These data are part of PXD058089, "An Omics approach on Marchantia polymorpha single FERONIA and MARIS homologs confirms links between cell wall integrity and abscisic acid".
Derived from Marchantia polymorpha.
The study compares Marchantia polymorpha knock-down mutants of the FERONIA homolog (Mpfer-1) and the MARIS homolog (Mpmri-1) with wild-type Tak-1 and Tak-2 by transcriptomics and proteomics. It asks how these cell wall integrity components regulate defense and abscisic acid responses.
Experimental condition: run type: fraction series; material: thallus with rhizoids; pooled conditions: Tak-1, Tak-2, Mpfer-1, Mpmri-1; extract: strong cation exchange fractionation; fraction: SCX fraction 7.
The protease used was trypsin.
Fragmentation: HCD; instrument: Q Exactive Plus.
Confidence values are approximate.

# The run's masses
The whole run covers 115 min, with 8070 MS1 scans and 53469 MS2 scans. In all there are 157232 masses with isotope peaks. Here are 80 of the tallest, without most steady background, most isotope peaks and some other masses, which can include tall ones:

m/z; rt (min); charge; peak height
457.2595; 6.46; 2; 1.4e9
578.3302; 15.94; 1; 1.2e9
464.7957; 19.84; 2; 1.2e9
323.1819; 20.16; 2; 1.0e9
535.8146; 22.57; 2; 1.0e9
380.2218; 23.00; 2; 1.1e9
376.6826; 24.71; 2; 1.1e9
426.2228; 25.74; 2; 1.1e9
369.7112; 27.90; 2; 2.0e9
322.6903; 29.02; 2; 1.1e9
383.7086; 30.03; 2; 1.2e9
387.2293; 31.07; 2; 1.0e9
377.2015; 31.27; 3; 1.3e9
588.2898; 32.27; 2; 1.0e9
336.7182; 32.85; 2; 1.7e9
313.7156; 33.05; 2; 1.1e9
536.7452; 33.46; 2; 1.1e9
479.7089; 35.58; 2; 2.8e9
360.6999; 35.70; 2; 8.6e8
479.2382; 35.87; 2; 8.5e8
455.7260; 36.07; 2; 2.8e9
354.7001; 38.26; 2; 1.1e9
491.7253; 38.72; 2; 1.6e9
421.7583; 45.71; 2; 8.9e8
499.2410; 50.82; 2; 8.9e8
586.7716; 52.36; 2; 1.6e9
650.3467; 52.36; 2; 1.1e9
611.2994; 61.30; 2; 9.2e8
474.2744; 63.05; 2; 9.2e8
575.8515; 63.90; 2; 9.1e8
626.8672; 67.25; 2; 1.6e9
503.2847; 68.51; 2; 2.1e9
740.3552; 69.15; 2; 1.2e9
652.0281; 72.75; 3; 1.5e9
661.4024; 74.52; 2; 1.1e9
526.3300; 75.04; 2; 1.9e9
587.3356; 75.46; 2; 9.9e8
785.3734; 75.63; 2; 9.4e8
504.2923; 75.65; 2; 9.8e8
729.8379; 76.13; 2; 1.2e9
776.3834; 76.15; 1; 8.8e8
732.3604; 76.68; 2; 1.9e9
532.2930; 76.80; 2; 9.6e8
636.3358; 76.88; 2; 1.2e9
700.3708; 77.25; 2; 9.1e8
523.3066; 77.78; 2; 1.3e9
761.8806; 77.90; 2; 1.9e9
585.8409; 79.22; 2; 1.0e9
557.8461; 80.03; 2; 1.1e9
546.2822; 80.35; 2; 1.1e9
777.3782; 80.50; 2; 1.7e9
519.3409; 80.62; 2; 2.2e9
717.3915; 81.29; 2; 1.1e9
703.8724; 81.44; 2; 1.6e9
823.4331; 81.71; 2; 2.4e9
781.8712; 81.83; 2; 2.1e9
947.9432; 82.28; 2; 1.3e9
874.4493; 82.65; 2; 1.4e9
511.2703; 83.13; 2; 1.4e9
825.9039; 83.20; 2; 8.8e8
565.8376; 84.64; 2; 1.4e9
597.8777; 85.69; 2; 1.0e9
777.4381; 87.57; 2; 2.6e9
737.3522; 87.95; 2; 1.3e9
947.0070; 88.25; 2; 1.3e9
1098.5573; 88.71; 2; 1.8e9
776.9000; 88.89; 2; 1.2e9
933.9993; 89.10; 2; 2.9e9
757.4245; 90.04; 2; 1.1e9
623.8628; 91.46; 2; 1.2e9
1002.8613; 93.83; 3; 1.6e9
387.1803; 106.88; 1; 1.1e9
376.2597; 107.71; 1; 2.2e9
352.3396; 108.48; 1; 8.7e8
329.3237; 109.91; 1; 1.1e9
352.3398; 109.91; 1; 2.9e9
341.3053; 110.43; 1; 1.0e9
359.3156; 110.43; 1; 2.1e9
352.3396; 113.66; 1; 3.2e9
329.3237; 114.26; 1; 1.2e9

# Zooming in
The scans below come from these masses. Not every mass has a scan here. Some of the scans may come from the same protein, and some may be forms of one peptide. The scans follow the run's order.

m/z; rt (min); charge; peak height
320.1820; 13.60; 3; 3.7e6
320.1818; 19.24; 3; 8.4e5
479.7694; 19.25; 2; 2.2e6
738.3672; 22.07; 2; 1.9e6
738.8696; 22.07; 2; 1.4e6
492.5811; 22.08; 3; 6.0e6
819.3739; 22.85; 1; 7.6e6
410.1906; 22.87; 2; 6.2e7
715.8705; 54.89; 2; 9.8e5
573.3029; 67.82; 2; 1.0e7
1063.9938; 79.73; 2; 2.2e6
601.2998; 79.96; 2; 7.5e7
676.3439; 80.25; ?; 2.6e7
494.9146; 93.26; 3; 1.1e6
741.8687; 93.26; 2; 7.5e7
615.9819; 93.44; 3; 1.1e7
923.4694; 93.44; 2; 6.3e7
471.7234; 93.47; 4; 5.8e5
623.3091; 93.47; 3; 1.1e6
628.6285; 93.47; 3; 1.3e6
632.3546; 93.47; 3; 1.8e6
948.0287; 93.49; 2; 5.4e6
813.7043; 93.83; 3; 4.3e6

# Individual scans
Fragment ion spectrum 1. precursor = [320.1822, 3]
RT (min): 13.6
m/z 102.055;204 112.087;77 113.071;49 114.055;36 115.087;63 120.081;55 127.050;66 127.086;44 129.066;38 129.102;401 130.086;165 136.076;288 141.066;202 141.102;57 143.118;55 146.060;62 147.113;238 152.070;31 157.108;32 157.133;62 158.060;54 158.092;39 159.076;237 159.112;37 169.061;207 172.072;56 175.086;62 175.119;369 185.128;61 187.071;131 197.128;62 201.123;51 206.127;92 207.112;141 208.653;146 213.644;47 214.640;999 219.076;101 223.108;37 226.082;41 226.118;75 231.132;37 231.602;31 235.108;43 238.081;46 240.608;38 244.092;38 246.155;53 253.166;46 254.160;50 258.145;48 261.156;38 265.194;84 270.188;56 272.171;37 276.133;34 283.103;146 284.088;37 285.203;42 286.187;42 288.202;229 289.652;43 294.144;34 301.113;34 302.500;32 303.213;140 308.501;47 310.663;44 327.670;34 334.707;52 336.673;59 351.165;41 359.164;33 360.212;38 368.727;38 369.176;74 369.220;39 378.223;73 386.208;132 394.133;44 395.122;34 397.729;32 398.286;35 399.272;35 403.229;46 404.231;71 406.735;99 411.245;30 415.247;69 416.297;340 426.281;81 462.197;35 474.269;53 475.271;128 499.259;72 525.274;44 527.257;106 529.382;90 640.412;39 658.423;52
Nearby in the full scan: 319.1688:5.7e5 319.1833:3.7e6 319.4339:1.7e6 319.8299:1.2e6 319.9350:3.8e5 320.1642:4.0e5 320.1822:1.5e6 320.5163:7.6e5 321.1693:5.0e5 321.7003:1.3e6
Proposed sequence: NEGEILRK [35%]; or NEEGILRK [30%]; or DQEGLKIR [10%]
Fragment ions (first sequence):
  102.06 imm. E
  112.09 imm. R-NH3
  129.10 y1-H2O
  130.09 y1-NH3
  147.11 y1
  208.65 y3^2
  226.08 b2-H2O
  244.09 b2
  265.19 y4^2
  283.10 b3-H2O
  284.09 b3-NH3
  285.20 y2-H2O
  286.19 y2-NH3
  301.11 b3
  303.21 y2
  398.29 y3-H2O
  399.27 y3-NH3
  416.30 y3
  529.38 y4
  640.41 y5-H2O
  658.42 y5

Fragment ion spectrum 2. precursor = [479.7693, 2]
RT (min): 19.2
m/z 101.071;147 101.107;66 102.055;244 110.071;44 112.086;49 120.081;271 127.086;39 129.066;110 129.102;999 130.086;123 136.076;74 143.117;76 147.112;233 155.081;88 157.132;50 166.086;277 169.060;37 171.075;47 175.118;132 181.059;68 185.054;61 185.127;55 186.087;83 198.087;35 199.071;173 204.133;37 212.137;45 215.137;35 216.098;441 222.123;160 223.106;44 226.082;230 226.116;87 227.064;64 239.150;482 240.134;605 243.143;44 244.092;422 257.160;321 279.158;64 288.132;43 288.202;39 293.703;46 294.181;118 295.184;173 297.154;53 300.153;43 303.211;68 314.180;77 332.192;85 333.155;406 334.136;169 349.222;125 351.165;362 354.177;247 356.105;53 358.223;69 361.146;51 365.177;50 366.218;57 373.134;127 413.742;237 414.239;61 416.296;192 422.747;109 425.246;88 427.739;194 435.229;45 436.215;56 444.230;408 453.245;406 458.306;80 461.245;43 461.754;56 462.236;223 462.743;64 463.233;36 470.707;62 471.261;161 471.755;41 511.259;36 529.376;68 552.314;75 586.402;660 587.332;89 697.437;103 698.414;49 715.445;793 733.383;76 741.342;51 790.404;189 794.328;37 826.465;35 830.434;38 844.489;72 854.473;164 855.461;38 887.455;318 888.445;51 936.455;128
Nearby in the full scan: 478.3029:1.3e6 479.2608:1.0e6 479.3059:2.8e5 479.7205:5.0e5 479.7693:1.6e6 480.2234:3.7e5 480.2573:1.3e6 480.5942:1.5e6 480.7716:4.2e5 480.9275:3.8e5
Proposed sequence: NEEGILRK [99%]
Protein: Sucrose synthase (MARPO_0122s0057, A0A2R6W9W3)
Fragment ions:
  101.11 imm. K
  102.06 imm. E
  112.09 imm. R-NH3
  129.10 y1-H2O
  130.09 y1-NH3
  147.11 y1
  216.10 a2
  226.08 b2-H2O
  227.06 b2-NH3
  244.09 b2
  293.70 y5^2
  300.15 EGI internal
  303.21 y2
  349.22 y6-H2O^2
  356.11 b3-NH3
  358.22 y6^2
  373.13 b3
  413.74 y7-H2O^2
  414.24 y7-NH3^2
  416.30 y3
  422.75 y7^2
  529.38 y4
  586.40 y5
  697.44 y6-H2O
  698.41 y6-NH3
  715.45 y6
  844.49 y7
Probably co-isolated: PGAQVVPGGGGGKTEK, 3+, precursor 480.26. Ions: b2 155.08, b3 226.12, b4 354.18, b5 453.25, b6 552.31, y8 733.38, y9 790.40, y10 887.46

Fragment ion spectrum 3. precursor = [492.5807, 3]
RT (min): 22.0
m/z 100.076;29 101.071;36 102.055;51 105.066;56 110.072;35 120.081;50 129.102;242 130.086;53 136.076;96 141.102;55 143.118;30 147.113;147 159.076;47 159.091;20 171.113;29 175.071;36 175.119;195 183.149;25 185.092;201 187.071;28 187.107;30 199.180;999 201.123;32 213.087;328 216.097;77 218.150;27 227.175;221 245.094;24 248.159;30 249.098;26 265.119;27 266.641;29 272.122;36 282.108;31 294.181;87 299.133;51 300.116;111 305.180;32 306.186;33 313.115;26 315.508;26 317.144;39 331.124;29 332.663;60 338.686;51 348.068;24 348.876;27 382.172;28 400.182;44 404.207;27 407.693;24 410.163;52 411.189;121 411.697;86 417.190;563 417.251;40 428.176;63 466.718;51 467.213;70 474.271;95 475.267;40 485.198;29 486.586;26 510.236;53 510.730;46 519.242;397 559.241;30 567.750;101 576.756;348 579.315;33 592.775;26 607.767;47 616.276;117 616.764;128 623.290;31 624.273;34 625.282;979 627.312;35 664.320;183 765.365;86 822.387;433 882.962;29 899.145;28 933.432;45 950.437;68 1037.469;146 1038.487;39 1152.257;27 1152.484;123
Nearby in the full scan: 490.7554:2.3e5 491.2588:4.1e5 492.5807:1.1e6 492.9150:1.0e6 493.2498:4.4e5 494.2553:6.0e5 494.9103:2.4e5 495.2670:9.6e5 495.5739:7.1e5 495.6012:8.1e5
Proposed sequence: LIPDSQGTSC(cam)NKR [99%]
Protein: Sucrose synthase (MARPO_0122s0057, A0A2R6W9W3)
Fragment ions:
  101.07 imm. Q
  159.08 GT internal
  175.12 y1
  185.09 PD-CO internal
  199.18 a2
  213.09 PD internal
  216.10 SQ internal
  227.18 b2
  282.11 PDS-H2O internal
  300.12 PDS internal
  313.12 DSQ-H2O internal
  331.12 DSQ internal
  332.66 y5^2
  411.70 y7^2
  417.19 y11^3
  417.25 y3
  428.18 PDSQ internal
  466.72 y8-H2O^2
  467.21 y8-NH3^2
  485.20 PDSQG internal
  510.24 y9-H2O^2
  510.73 y9-NH3^2
  519.24 y9^2
  567.75 y10-H2O^2
  576.76 y10^2
  616.28 y11-H2O^2
  616.76 y11-NH3^2
  625.28 y11^2
  664.32 y5
  765.37 y6
  822.39 y7
  950.44 y8
  1037.47 y9

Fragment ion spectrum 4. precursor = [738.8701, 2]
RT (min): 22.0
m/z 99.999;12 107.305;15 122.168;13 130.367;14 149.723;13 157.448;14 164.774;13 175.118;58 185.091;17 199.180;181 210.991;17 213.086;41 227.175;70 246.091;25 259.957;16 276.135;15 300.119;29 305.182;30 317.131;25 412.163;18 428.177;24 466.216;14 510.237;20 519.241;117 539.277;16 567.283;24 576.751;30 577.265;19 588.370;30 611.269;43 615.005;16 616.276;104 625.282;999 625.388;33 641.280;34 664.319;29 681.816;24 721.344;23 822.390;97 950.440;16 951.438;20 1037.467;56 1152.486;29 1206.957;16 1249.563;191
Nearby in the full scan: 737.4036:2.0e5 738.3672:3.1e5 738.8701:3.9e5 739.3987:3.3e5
Proposed sequence: LIPDSQGTSC(cam)NKR selected as M+1 [99%]
Protein: Sucrose synthase (MARPO_0122s0057, A0A2R6W9W3)
Fragment ions:
  175.12 y1
  185.09 PD-CO internal
  199.18 a2
  213.09 PD internal
  227.18 b2
  300.12 PDS internal
  428.18 PDSQ internal
  510.24 y9-H2O^2
  519.24 y9^2
  576.75 y10^2
  616.28 y11-H2O^2
  625.28 y11^2
  664.32 y5
  681.82 y12^2
  822.39 y7
  950.44 y8
  951.44 y8 iso1
  1037.47 y9
  1152.49 y10
  1249.56 y11

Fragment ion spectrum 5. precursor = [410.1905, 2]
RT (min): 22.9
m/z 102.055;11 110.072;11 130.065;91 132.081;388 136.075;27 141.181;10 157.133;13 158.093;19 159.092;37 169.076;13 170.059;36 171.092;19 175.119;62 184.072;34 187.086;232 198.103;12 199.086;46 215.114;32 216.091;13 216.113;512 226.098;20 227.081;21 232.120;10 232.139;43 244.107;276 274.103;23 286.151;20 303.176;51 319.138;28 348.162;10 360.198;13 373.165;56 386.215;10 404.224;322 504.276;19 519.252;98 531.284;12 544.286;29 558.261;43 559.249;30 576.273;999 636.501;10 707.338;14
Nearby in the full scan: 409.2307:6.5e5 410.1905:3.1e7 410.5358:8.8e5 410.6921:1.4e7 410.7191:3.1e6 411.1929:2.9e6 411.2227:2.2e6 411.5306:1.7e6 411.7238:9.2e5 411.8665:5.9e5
Proposed sequence: GWGDTAGR [99%]
Protein: Sucrose synthase (MARPO_0122s0057, A0A2R6W9W3)
Fragment ions:
  158.09 y1-NH3
  159.09 imm. W
  175.12 y1
  215.11 y2-NH3
  216.11 a2
  226.10 b2-H2O
  232.14 y2
  244.11 b2
  274.10 GDT internal
  286.15 y3-NH3
  303.18 y3
  373.17 y7-NH3^2
  386.22 y4-H2O
  404.22 y4
  519.25 y5
  558.26 y6-H2O
  559.25 y6-NH3
  576.27 y6

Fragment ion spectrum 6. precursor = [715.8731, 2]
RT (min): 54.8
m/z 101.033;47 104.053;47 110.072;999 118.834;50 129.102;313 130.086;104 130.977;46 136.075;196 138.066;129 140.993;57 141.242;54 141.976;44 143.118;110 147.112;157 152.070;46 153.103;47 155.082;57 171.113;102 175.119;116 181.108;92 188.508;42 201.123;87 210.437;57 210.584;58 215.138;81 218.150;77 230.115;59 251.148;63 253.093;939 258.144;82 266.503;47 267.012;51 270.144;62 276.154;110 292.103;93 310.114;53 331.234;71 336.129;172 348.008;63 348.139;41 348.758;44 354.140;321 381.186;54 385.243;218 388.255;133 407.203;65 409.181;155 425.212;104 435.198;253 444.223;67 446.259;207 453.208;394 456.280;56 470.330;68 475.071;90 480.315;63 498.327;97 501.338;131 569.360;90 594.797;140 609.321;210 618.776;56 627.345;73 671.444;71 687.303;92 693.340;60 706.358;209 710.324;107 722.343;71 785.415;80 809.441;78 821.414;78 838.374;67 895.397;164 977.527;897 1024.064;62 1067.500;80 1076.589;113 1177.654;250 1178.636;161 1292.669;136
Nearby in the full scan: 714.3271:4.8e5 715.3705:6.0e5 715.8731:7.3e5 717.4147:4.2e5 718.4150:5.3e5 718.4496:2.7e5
Proposed sequence: HDTVPATVYGLEK selected as M+1 [90%]
Fragment ions:
  110.07 imm. H
  129.10 y1-H2O
  130.09 y1-NH3
  136.08 imm. Y
  143.12 GL-CO internal
  147.11 y1
  171.11 GL internal
  201.12 TV internal
  253.09 b2
  258.14 y2-H2O
  270.14 PAT internal
  276.15 y2
  336.13 b3-H2O
  354.14 b3
  425.21 a4
  435.20 b4-H2O
  446.26 y4
  453.21 b4
  609.32 y5
  706.36 precursor-H2O^2
  722.34 b7
  809.44 y7
  821.41 b8
  977.53 y9
  1076.59 y10
  1177.65 y11
  1292.67 y12

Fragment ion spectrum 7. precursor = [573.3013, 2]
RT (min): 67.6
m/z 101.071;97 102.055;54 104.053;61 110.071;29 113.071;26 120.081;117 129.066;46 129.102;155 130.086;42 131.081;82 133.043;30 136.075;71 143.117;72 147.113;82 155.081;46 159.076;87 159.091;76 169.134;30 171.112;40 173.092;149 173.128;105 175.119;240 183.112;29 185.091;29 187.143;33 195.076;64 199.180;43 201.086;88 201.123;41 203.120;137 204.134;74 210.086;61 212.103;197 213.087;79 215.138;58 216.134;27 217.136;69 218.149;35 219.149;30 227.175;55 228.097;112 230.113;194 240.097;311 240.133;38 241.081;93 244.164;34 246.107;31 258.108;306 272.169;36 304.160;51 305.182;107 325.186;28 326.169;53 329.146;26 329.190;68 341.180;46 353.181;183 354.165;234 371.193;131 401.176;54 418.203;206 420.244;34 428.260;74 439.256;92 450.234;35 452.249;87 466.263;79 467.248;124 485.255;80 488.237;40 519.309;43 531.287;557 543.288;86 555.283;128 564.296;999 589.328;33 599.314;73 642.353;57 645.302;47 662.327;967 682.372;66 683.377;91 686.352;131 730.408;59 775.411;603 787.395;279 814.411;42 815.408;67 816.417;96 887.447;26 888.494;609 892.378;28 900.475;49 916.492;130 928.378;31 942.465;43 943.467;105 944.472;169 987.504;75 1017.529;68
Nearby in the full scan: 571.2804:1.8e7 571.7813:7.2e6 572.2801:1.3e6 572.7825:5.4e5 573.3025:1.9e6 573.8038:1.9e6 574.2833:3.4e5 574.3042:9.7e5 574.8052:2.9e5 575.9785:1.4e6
Proposed sequence: QELLMLNER [99%]
Protein: Sucrose synthase (MARPO_0122s0057, A0A2R6W9W3)
Fragment ions:
  101.07 a1
  102.06 imm. E
  104.05 imm. M
  175.12 y1
  199.18 LL-CO internal
  227.18 LL internal
  230.11 a2
  240.10 b2-H2O
  241.08 b2-NH3
  258.11 b2
  304.16 y2
  353.18 b3-H2O
  354.17 b3-NH3
  371.19 b3
  401.18 y3-NH3
  418.20 y3
  466.26 b4-H2O
  467.25 b4-NH3
  531.29 y4
  564.30 precursor-H2O^2
  645.30 y5-NH3
  662.33 y5
  775.41 y6
  888.49 y7
  1017.53 y8

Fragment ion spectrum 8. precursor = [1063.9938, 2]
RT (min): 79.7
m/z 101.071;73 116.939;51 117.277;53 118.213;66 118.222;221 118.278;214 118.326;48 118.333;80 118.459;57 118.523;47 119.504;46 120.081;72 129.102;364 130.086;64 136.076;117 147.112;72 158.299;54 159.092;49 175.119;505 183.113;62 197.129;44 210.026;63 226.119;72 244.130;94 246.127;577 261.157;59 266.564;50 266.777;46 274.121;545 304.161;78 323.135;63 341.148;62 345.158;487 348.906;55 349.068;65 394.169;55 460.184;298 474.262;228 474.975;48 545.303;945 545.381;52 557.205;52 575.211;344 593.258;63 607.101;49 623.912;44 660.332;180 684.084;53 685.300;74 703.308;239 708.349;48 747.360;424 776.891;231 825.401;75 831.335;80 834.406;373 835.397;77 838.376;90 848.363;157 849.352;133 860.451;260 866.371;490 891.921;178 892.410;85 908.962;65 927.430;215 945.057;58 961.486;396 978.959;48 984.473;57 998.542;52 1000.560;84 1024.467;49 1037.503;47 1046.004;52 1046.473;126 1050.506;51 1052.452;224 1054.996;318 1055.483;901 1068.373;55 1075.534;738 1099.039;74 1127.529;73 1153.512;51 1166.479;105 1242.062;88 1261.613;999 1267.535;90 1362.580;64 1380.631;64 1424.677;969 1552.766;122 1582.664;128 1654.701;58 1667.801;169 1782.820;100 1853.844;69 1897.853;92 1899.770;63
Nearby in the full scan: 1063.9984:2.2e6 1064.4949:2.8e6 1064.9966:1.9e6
Proposed sequence: C(cam)LADDKYWNTLSDAGLER [99%]
Protein: Sucrose synthase (MARPO_0122s0057, A0A2R6W9W3)
Fragment ions:
  136.08 imm. Y
  159.09 imm. W
  175.12 y1
  244.13 DK internal
  246.13 a2
  274.12 b2
  304.16 y2
  345.16 b3
  460.18 b4
  474.26 y4
  545.30 y5
  557.21 b5-H2O
  575.21 b5
  660.33 y6
  685.30 b6-H2O
  703.31 b6
  747.36 y7
  776.89 y13^2
  825.40 y14-H2O^2
  834.41 y14^2
  838.38 a7
  848.36 b7-H2O
  849.35 b7-NH3
  860.45 y8
  866.37 b7
  891.92 y15^2
  927.43 y16^2
  961.49 y9
  1052.45 b8
  1055.00 precursor-H2O^2
  1055.48 precursor-NH3^2
  1075.53 y10
  1166.48 b9
  1261.61 y11
  1267.54 b10
  1380.63 b11
  1424.68 y12
  1552.77 y13
  1582.66 b13
  1667.80 y14
  1782.82 y15
  1853.84 y16

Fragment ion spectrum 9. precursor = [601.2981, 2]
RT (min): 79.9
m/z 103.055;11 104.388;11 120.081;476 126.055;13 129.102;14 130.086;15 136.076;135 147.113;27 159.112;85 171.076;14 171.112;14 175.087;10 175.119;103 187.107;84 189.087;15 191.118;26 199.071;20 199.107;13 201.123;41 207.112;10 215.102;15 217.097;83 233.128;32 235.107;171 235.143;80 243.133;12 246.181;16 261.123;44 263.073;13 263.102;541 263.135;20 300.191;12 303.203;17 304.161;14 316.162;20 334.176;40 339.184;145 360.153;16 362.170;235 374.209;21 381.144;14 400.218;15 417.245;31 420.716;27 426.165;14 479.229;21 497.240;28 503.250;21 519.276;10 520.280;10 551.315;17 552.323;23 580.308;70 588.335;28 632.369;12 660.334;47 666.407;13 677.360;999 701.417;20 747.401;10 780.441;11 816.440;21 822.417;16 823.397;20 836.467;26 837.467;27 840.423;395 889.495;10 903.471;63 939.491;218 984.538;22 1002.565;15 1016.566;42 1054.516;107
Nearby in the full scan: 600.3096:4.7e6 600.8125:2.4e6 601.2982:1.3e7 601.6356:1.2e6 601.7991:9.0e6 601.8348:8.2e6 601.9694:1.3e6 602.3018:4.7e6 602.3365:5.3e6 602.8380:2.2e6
Proposed sequence: FDVYPYLER [99%]
Protein: Sucrose synthase (MARPO_0122s0057, A0A2R6W9W3)
Fragment ions:
  120.08 imm. F
  136.08 imm. Y
  175.12 y1
  187.11 DV-CO internal
  215.10 DV internal
  233.13 YP-CO internal
  235.11 a2
  243.13 LE internal
  261.12 YP internal
  263.10 b2
  304.16 y2
  334.18 a3
  339.18 y5^2
  362.17 b3
  374.21 PYL internal
  400.22 y3-NH3
  417.25 y3
  420.72 y6^2
  503.25 PYLE internal
  580.31 y4
  660.33 y5-NH3
  677.36 y5
  822.42 y6-H2O
  823.40 y6-NH3
  840.42 y6
  939.49 y7
  1054.52 y8

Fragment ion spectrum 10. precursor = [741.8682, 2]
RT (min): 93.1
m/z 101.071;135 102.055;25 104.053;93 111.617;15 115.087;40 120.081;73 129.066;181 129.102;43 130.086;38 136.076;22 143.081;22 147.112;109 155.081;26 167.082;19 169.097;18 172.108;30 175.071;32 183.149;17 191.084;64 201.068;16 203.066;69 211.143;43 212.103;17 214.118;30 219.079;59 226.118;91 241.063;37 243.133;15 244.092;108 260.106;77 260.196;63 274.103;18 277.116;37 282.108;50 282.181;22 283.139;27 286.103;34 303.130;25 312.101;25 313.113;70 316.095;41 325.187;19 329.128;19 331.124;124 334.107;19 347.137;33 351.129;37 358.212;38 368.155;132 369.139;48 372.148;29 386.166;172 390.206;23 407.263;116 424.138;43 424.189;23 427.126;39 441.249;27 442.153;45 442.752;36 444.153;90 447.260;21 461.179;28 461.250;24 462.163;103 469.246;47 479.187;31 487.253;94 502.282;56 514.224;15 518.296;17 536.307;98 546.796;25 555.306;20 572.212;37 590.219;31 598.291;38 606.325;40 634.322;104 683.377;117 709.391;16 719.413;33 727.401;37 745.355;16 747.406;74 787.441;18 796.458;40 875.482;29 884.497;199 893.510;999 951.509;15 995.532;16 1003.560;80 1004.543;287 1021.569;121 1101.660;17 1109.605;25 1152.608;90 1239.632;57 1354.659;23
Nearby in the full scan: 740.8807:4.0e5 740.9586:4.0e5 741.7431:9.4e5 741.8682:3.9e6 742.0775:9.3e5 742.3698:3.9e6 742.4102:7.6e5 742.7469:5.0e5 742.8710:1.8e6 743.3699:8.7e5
Proposed sequence: GADSMQPLFEFLK [99%]
Protein: Sucrose synthase (MARPO_0122s0057, A0A2R6W9W3)
Fragment ions:
  101.07 a2
  102.06 imm. E
  104.05 imm. M
  120.08 imm. F
  129.07 b2
  129.10 y1-H2O
  130.09 y1-NH3
  147.11 y1
  175.07 DS-CO internal
  183.15 PL-CO internal
  191.08 SM-CO internal
  201.07 SM-H2O internal
  203.07 DS internal
  211.14 PL internal
  219.08 SM internal
  226.12 QP internal
  244.09 b3
  260.11 MQ internal
  260.20 y2
  274.10 ADS internal
  277.12 FE internal
  303.13 a4
  313.11 b4-H2O
  316.10 DSM-H2O internal
  329.13 SMQ-H2O internal
  331.12 b4
  334.11 DSM internal
  347.14 SMQ internal
  358.21 PLF internal
  407.26 y3
  444.15 b5-H2O
  447.26 y7^2
  462.16 b5
  487.25 PLFE internal
  502.28 y8-H2O^2
  518.30 y4-H2O
  536.31 y4
  572.21 b6-H2O
  590.22 b6
  634.32 PLFEF internal
  683.38 y5
  747.41 PLFEFL internal
  796.46 y6
  893.51 y7
  1003.56 y8-H2O
  1004.54 y8-NH3
  1021.57 y8
  1152.61 y9
  1239.63 y10
  1354.66 y11

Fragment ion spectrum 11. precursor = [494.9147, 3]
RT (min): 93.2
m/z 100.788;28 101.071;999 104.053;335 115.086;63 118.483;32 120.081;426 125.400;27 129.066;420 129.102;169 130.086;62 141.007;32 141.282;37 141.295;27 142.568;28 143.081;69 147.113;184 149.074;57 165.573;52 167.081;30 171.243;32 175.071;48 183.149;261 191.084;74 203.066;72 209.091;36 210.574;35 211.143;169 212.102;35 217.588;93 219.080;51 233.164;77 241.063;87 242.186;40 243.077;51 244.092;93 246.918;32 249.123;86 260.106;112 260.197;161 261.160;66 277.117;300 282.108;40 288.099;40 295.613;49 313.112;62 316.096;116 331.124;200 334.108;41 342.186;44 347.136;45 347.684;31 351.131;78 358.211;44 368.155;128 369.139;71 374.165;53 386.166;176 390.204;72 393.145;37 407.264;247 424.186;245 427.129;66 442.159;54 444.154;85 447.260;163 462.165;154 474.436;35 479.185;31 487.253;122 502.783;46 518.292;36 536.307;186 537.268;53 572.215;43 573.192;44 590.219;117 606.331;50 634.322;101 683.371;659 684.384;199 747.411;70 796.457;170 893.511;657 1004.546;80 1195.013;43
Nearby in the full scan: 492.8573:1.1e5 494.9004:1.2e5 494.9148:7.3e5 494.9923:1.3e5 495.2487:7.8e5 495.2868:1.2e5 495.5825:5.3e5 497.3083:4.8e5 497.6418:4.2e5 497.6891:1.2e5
Same neutral mass as scan 10, in a different charge state and at about the same time. Recurring here: that scan's y1, y2, y3, y4, y5, y6, y7 and y7^2.
Proposed sequence: GADSMQPLFEFLK [99%]
Protein: Sucrose synthase (MARPO_0122s0057, A0A2R6W9W3)
Fragment ions:
  101.07 a2
  104.05 imm. M
  120.08 imm. F
  129.07 b2
  129.10 y1-H2O
  130.09 y1-NH3
  147.11 y1
  175.07 DS-CO internal
  183.15 PL-CO internal
  191.08 SM-CO internal
  203.07 DS internal
  211.14 PL internal
  219.08 SM internal
  233.16 LF-CO internal
  242.19 y2-H2O
  244.09 b3
  249.12 FE-CO internal
  260.11 MQ internal
  260.20 y2
  261.16 LF internal
  277.12 FE internal
  313.11 b4-H2O
  316.10 DSM-H2O internal
  331.12 b4
  334.11 DSM internal
  342.19 y5^2
  347.14 SMQ internal
  358.21 PLF internal
  390.20 LFE internal
  407.26 y3
  424.19 FEF internal
  444.15 b5-H2O
  447.26 y7^2
  462.17 b5
  487.25 PLFE internal
  518.29 y4-H2O
  536.31 y4
  537.27 LFEF internal
  572.22 b6-H2O
  573.19 b6-NH3
  590.22 b6
  634.32 PLFEF internal
  683.37 y5
  747.41 PLFEFL internal
  796.46 y6
  893.51 y7
  1004.55 y8-NH3

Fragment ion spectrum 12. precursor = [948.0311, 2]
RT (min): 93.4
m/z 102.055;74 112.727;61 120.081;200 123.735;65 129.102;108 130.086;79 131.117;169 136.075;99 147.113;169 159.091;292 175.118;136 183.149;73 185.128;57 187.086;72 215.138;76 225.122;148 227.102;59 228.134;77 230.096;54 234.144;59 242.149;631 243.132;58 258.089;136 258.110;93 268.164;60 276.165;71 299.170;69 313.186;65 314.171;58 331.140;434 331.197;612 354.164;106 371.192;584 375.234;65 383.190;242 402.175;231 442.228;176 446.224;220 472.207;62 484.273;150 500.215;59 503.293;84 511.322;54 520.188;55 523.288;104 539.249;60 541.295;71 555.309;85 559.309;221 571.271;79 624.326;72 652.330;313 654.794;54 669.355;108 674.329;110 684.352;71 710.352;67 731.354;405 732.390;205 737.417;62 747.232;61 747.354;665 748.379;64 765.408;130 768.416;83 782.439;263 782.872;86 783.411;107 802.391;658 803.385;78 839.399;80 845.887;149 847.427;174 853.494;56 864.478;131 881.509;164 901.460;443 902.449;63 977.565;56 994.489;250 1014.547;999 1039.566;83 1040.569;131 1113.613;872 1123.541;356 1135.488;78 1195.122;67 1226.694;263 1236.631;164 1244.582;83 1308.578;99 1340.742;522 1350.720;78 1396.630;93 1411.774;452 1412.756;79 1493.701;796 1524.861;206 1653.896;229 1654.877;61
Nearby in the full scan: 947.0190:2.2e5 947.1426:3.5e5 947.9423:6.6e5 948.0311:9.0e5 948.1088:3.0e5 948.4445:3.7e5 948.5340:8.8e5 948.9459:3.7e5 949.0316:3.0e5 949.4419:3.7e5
Proposed sequence: LQELANLVLVAGDIDPSK [99%]
Protein: Sucrose synthase (MARPO_0122s0057, A0A2R6W9W3)
Fragment ions:
  102.06 imm. E
  129.10 y1-H2O
  130.09 y1-NH3
  147.11 y1
  185.13 LA internal
  215.14 EL-CO internal
  225.12 b2-NH3
  228.13 NL internal
  234.14 y2
  242.15 b2
  243.13 EL internal
  258.11 QE internal
  299.17 LAN internal
  313.19 y3-H2O
  314.17 y3-NH3
  331.20 y3
  354.16 b3-NH3
  371.19 b3
  442.23 y9-H2O^2
  446.22 y4
  484.27 b4
  541.30 y5-H2O
  555.31 b5
  559.31 y5
  652.33 b6-NH3
  669.36 b6
  674.33 y6
  731.35 y7
  765.41 b7-NH3
  782.44 b7
  802.39 y8
  864.48 b8-NH3
  881.51 b8
  901.46 y9
  977.57 b9-NH3
  1014.55 y10
  1113.61 y11
  1226.69 y12
  1340.74 y13
  1411.77 y14
  1524.86 y15
  1653.90 y16
Probably co-isolated: SGWAPC(cam)IEFDTQGAVTR, 2+, precursor 947.94. Ions: y1 175.12, y2 276.17, b3 331.14, y3 375.23, b4 402.18, y5 503.29, y8 847.43, y9 994.49, y10 1123.54, y13 1493.70

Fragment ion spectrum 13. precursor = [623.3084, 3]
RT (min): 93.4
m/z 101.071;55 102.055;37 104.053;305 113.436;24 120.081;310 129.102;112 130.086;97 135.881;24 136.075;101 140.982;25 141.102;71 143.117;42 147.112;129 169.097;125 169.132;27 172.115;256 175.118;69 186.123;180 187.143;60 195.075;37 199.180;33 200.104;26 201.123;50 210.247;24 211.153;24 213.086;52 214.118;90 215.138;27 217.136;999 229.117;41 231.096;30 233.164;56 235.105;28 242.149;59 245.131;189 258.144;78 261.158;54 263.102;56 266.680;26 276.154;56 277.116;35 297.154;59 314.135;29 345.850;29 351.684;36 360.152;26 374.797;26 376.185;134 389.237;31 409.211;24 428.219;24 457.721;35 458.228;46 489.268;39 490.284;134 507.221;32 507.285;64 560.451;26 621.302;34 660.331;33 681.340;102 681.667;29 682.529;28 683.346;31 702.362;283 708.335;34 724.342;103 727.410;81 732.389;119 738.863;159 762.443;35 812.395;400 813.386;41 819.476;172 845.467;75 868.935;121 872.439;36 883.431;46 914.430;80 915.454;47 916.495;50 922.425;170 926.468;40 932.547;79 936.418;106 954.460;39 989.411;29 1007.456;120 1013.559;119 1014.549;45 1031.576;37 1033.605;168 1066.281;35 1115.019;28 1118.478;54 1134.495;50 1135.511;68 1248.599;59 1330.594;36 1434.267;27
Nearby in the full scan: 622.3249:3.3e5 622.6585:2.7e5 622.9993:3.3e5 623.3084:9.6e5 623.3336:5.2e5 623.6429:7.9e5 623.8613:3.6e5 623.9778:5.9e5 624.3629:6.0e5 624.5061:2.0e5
Proposed sequence: no reliable match

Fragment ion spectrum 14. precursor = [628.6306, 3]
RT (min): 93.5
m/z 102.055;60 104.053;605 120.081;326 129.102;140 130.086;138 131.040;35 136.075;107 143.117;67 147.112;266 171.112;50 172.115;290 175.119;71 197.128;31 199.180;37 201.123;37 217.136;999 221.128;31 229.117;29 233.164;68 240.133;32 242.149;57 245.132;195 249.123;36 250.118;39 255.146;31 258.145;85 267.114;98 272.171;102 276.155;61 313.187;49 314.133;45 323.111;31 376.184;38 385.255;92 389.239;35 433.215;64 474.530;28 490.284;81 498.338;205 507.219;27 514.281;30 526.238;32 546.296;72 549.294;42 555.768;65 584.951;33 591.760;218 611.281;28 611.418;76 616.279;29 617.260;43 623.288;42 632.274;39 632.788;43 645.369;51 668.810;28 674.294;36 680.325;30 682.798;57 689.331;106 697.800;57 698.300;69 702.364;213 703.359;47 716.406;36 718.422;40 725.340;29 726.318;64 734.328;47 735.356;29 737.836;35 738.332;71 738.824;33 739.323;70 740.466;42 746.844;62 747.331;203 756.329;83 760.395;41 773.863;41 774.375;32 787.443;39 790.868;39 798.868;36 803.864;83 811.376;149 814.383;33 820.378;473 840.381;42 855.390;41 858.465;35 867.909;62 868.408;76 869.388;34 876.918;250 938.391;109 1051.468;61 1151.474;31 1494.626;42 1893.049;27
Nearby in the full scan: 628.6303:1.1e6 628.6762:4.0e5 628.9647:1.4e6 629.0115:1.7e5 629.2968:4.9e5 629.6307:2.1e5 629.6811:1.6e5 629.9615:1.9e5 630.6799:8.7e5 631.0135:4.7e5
Proposed sequence: MLFDILQAPDPDTLEK and a calcium ion in place of two protons (+37.947 Da), position not fixed by the fragments [90%]
Protein: Sucrose synthase (MARPO_0122s0057, A0A2R6W9W3)
Fragment ions:
  102.06 imm. E
  104.05 imm. M
  120.08 imm. F
  129.10 y1-H2O
  130.09 y1-NH3
  147.11 y1
  201.12 DI-CO internal
  217.14 a2
  229.12 DI internal
  242.15 LQ internal
  245.13 b2
  258.15 y2-H2O
  276.16 y2
  313.19 LQA internal
  314.13 PDT internal
  376.18 LFD internal
  389.24 y3
  490.28 y4
  584.95 y15^3
  632.79 y11^2
  680.33 y12-H2O^2
  689.33 y12^2
  702.36 y6
  737.84 y13-H2O^2
  738.33 y13-NH3^2
  746.84 y13^2
  811.38 y14-H2O^2
  820.38 y14^2
  867.91 y15-H2O^2
  868.41 y15-NH3^2
  876.92 y15^2

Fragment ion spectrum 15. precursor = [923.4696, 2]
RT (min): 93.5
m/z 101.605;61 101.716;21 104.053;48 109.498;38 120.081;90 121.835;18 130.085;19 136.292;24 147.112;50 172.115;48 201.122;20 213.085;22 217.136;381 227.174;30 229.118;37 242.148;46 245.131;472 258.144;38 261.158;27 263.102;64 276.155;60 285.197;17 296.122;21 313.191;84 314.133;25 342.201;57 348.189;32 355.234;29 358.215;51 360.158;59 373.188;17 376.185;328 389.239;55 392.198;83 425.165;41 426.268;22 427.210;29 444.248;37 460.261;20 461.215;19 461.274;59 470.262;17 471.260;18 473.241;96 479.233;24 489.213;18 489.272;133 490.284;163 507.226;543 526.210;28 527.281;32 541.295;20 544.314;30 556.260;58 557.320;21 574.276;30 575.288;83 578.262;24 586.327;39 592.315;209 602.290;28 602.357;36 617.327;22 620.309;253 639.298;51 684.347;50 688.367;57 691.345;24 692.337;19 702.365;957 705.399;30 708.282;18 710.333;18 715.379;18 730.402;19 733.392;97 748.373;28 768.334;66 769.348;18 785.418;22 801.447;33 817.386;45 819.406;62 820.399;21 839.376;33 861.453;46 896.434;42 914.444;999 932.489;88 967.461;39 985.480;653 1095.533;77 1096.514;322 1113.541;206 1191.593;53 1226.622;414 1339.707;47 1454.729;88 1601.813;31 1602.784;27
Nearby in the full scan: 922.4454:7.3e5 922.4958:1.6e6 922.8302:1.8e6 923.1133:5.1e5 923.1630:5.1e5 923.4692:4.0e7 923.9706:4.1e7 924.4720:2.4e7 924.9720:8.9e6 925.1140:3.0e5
Against scan 14, this peptide measures about 37.95 Da lighter. Recurring here: scan 14's b2, y1, y2, y3, y4 and y6.
Proposed sequence: MLFDILQAPDPDTLEK [99%]
Protein: Sucrose synthase (MARPO_0122s0057, A0A2R6W9W3)
Fragment ions:
  104.05 imm. M
  120.08 imm. F
  130.09 y1-NH3
  147.11 y1
  201.12 DI-CO internal
  213.09 PD internal
  217.14 a2
  227.17 IL internal
  229.12 DI internal
  242.15 LQ internal
  245.13 b2
  258.14 y2-H2O
  261.16 LF internal
  263.10 FD internal
  276.16 y2
  296.12 PDT-H2O internal
  314.13 PDT internal
  342.20 DIL internal
  355.23 ILQ internal
  376.19 LFD internal
  389.24 y3
  392.20 b3
  425.17 PDPD internal
  426.27 ILQA internal
  470.26 DILQ internal
  479.23 a4
  489.21 b4-H2O
  489.27 LFDI internal
  490.28 y4
  507.23 b4
  526.21 PDPDT internal
  556.26 PDTLE internal
  592.32 a5
  620.31 b5
  639.30 PDPDTL internal
  684.35 y6-H2O
  702.37 y6
  705.40 a6
  715.38 b6-H2O
  733.39 b6
  817.39 y7
  861.45 b7
  896.43 y8-H2O
  914.44 y8
  932.49 b8
  985.48 y9
  1095.53 y10-H2O
  1096.51 y10-NH3
  1113.54 y10
  1226.62 y11
  1339.71 y12
  1454.73 y13
  1601.81 y14

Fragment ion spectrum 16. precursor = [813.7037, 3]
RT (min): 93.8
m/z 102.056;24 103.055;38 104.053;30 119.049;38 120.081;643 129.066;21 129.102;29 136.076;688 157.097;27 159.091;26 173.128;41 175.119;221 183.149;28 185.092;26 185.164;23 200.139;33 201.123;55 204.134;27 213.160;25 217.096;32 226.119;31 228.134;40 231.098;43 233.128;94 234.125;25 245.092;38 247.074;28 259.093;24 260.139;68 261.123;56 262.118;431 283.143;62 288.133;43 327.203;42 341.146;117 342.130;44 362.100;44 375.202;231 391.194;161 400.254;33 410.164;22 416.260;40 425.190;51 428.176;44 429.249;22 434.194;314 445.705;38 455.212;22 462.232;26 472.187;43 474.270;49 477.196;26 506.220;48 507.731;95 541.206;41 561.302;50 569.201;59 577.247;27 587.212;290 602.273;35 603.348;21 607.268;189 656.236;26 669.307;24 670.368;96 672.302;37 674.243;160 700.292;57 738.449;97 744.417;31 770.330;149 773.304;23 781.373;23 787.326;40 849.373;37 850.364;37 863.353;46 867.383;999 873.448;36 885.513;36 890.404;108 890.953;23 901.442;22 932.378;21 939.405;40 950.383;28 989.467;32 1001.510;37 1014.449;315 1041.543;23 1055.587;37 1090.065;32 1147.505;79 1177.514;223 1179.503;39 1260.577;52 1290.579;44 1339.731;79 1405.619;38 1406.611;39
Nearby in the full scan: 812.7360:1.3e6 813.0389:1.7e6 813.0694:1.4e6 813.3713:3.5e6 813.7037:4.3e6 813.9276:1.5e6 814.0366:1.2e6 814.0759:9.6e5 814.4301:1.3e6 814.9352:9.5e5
Proposed sequence: FNIVSPGADMDIYFPYTDTDR selected as M+2 [99%]
Protein: Sucrose synthase (MARPO_0122s0057, A0A2R6W9W3)
Fragment ions:
  104.05 imm. M
  120.08 imm. F
  129.07 GA internal
  136.08 imm. Y
  157.10 SP-CO internal
  175.12 y1
  185.09 SP internal
  185.16 IV-CO internal
  200.14 NI-CO internal
  213.16 IV internal
  226.12 PGA internal
  228.13 NI internal
  233.13 PY-CO internal
  234.13 a2
  245.09 b2-NH3
  247.07 DM internal
  261.12 PY internal
  262.12 b2
  327.20 NIV internal
  341.15 PGAD internal
  362.10 DMD internal
  375.20 b3
  391.19 y3
  425.19 y7-H2O^2
  434.19 y7^2
  472.19 PGADM internal
  474.27 b4
  477.20 PYTD internal
  506.22 y4
  507.73 y8^2
  561.30 b5
  587.21 PGADMD internal
  607.27 y5
  770.33 y6
  849.37 y7-H2O
  850.36 y7-NH3
  867.38 y7
  873.45 a9
  901.44 b9
  1014.45 y8
  1147.51 b11
  1177.51 y9
  1405.62 y11
  1406.61 y11 iso1

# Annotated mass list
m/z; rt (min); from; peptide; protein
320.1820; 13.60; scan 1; NEGEILRK (only a guess); -
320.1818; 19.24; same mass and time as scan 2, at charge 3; NEEGILRK; Sucrose synthase (A0A2R6W9W3)
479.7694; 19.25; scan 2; NEEGILRK; Sucrose synthase (A0A2R6W9W3)
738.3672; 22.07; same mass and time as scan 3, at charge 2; LIPDSQGTSC(cam)NKR; Sucrose synthase (A0A2R6W9W3)
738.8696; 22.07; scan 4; LIPDSQGTSC(cam)NKR selected as M+1; Sucrose synthase (A0A2R6W9W3)
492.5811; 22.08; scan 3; LIPDSQGTSC(cam)NKR; Sucrose synthase (A0A2R6W9W3)
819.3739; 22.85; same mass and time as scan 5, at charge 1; GWGDTAGR; Sucrose synthase (A0A2R6W9W3)
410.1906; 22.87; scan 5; GWGDTAGR; Sucrose synthase (A0A2R6W9W3)
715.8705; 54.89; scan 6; HDTVPATVYGLEK selected as M+1; -
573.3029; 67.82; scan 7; QELLMLNER; Sucrose synthase (A0A2R6W9W3)
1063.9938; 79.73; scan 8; C(cam)LADDKYWNTLSDAGLER; Sucrose synthase (A0A2R6W9W3)
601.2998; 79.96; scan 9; FDVYPYLER; Sucrose synthase (A0A2R6W9W3)
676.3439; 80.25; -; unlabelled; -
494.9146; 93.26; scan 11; GADSMQPLFEFLK; Sucrose synthase (A0A2R6W9W3)
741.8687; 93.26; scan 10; GADSMQPLFEFLK; Sucrose synthase (A0A2R6W9W3)
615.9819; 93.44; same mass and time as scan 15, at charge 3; MLFDILQAPDPDTLEK; Sucrose synthase (A0A2R6W9W3)
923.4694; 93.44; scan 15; MLFDILQAPDPDTLEK; Sucrose synthase (A0A2R6W9W3)
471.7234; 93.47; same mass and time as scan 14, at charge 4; MLFDILQAPDPDTLEK with a calcium ion in place of two protons (+37.947 Da); the site is not settled; Sucrose synthase (A0A2R6W9W3)
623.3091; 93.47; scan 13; unlabelled; -
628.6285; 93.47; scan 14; MLFDILQAPDPDTLEK with a calcium ion in place of two protons (+37.947 Da); the site is not settled; Sucrose synthase (A0A2R6W9W3)
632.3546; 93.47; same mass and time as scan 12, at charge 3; LQELANLVLVAGDIDPSK; Sucrose synthase (A0A2R6W9W3)
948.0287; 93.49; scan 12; LQELANLVLVAGDIDPSK; Sucrose synthase (A0A2R6W9W3)
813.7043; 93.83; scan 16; FNIVSPGADMDIYFPYTDTDR selected as M+2; Sucrose synthase (A0A2R6W9W3)

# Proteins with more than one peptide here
- Scans 2, 3, 4, 5, 7, 8, 9, 10, 11, 12, 14, 15 and 16: 10 peptides of Sucrose synthase (MARPO_0122s0057, A0A2R6W9W3). These scans cover residues 168-180, 186-194, 236-243, 250-265, 335-347, 366-373, 378-386, 516-536, 595-612 and 727-744 of its 832 residues.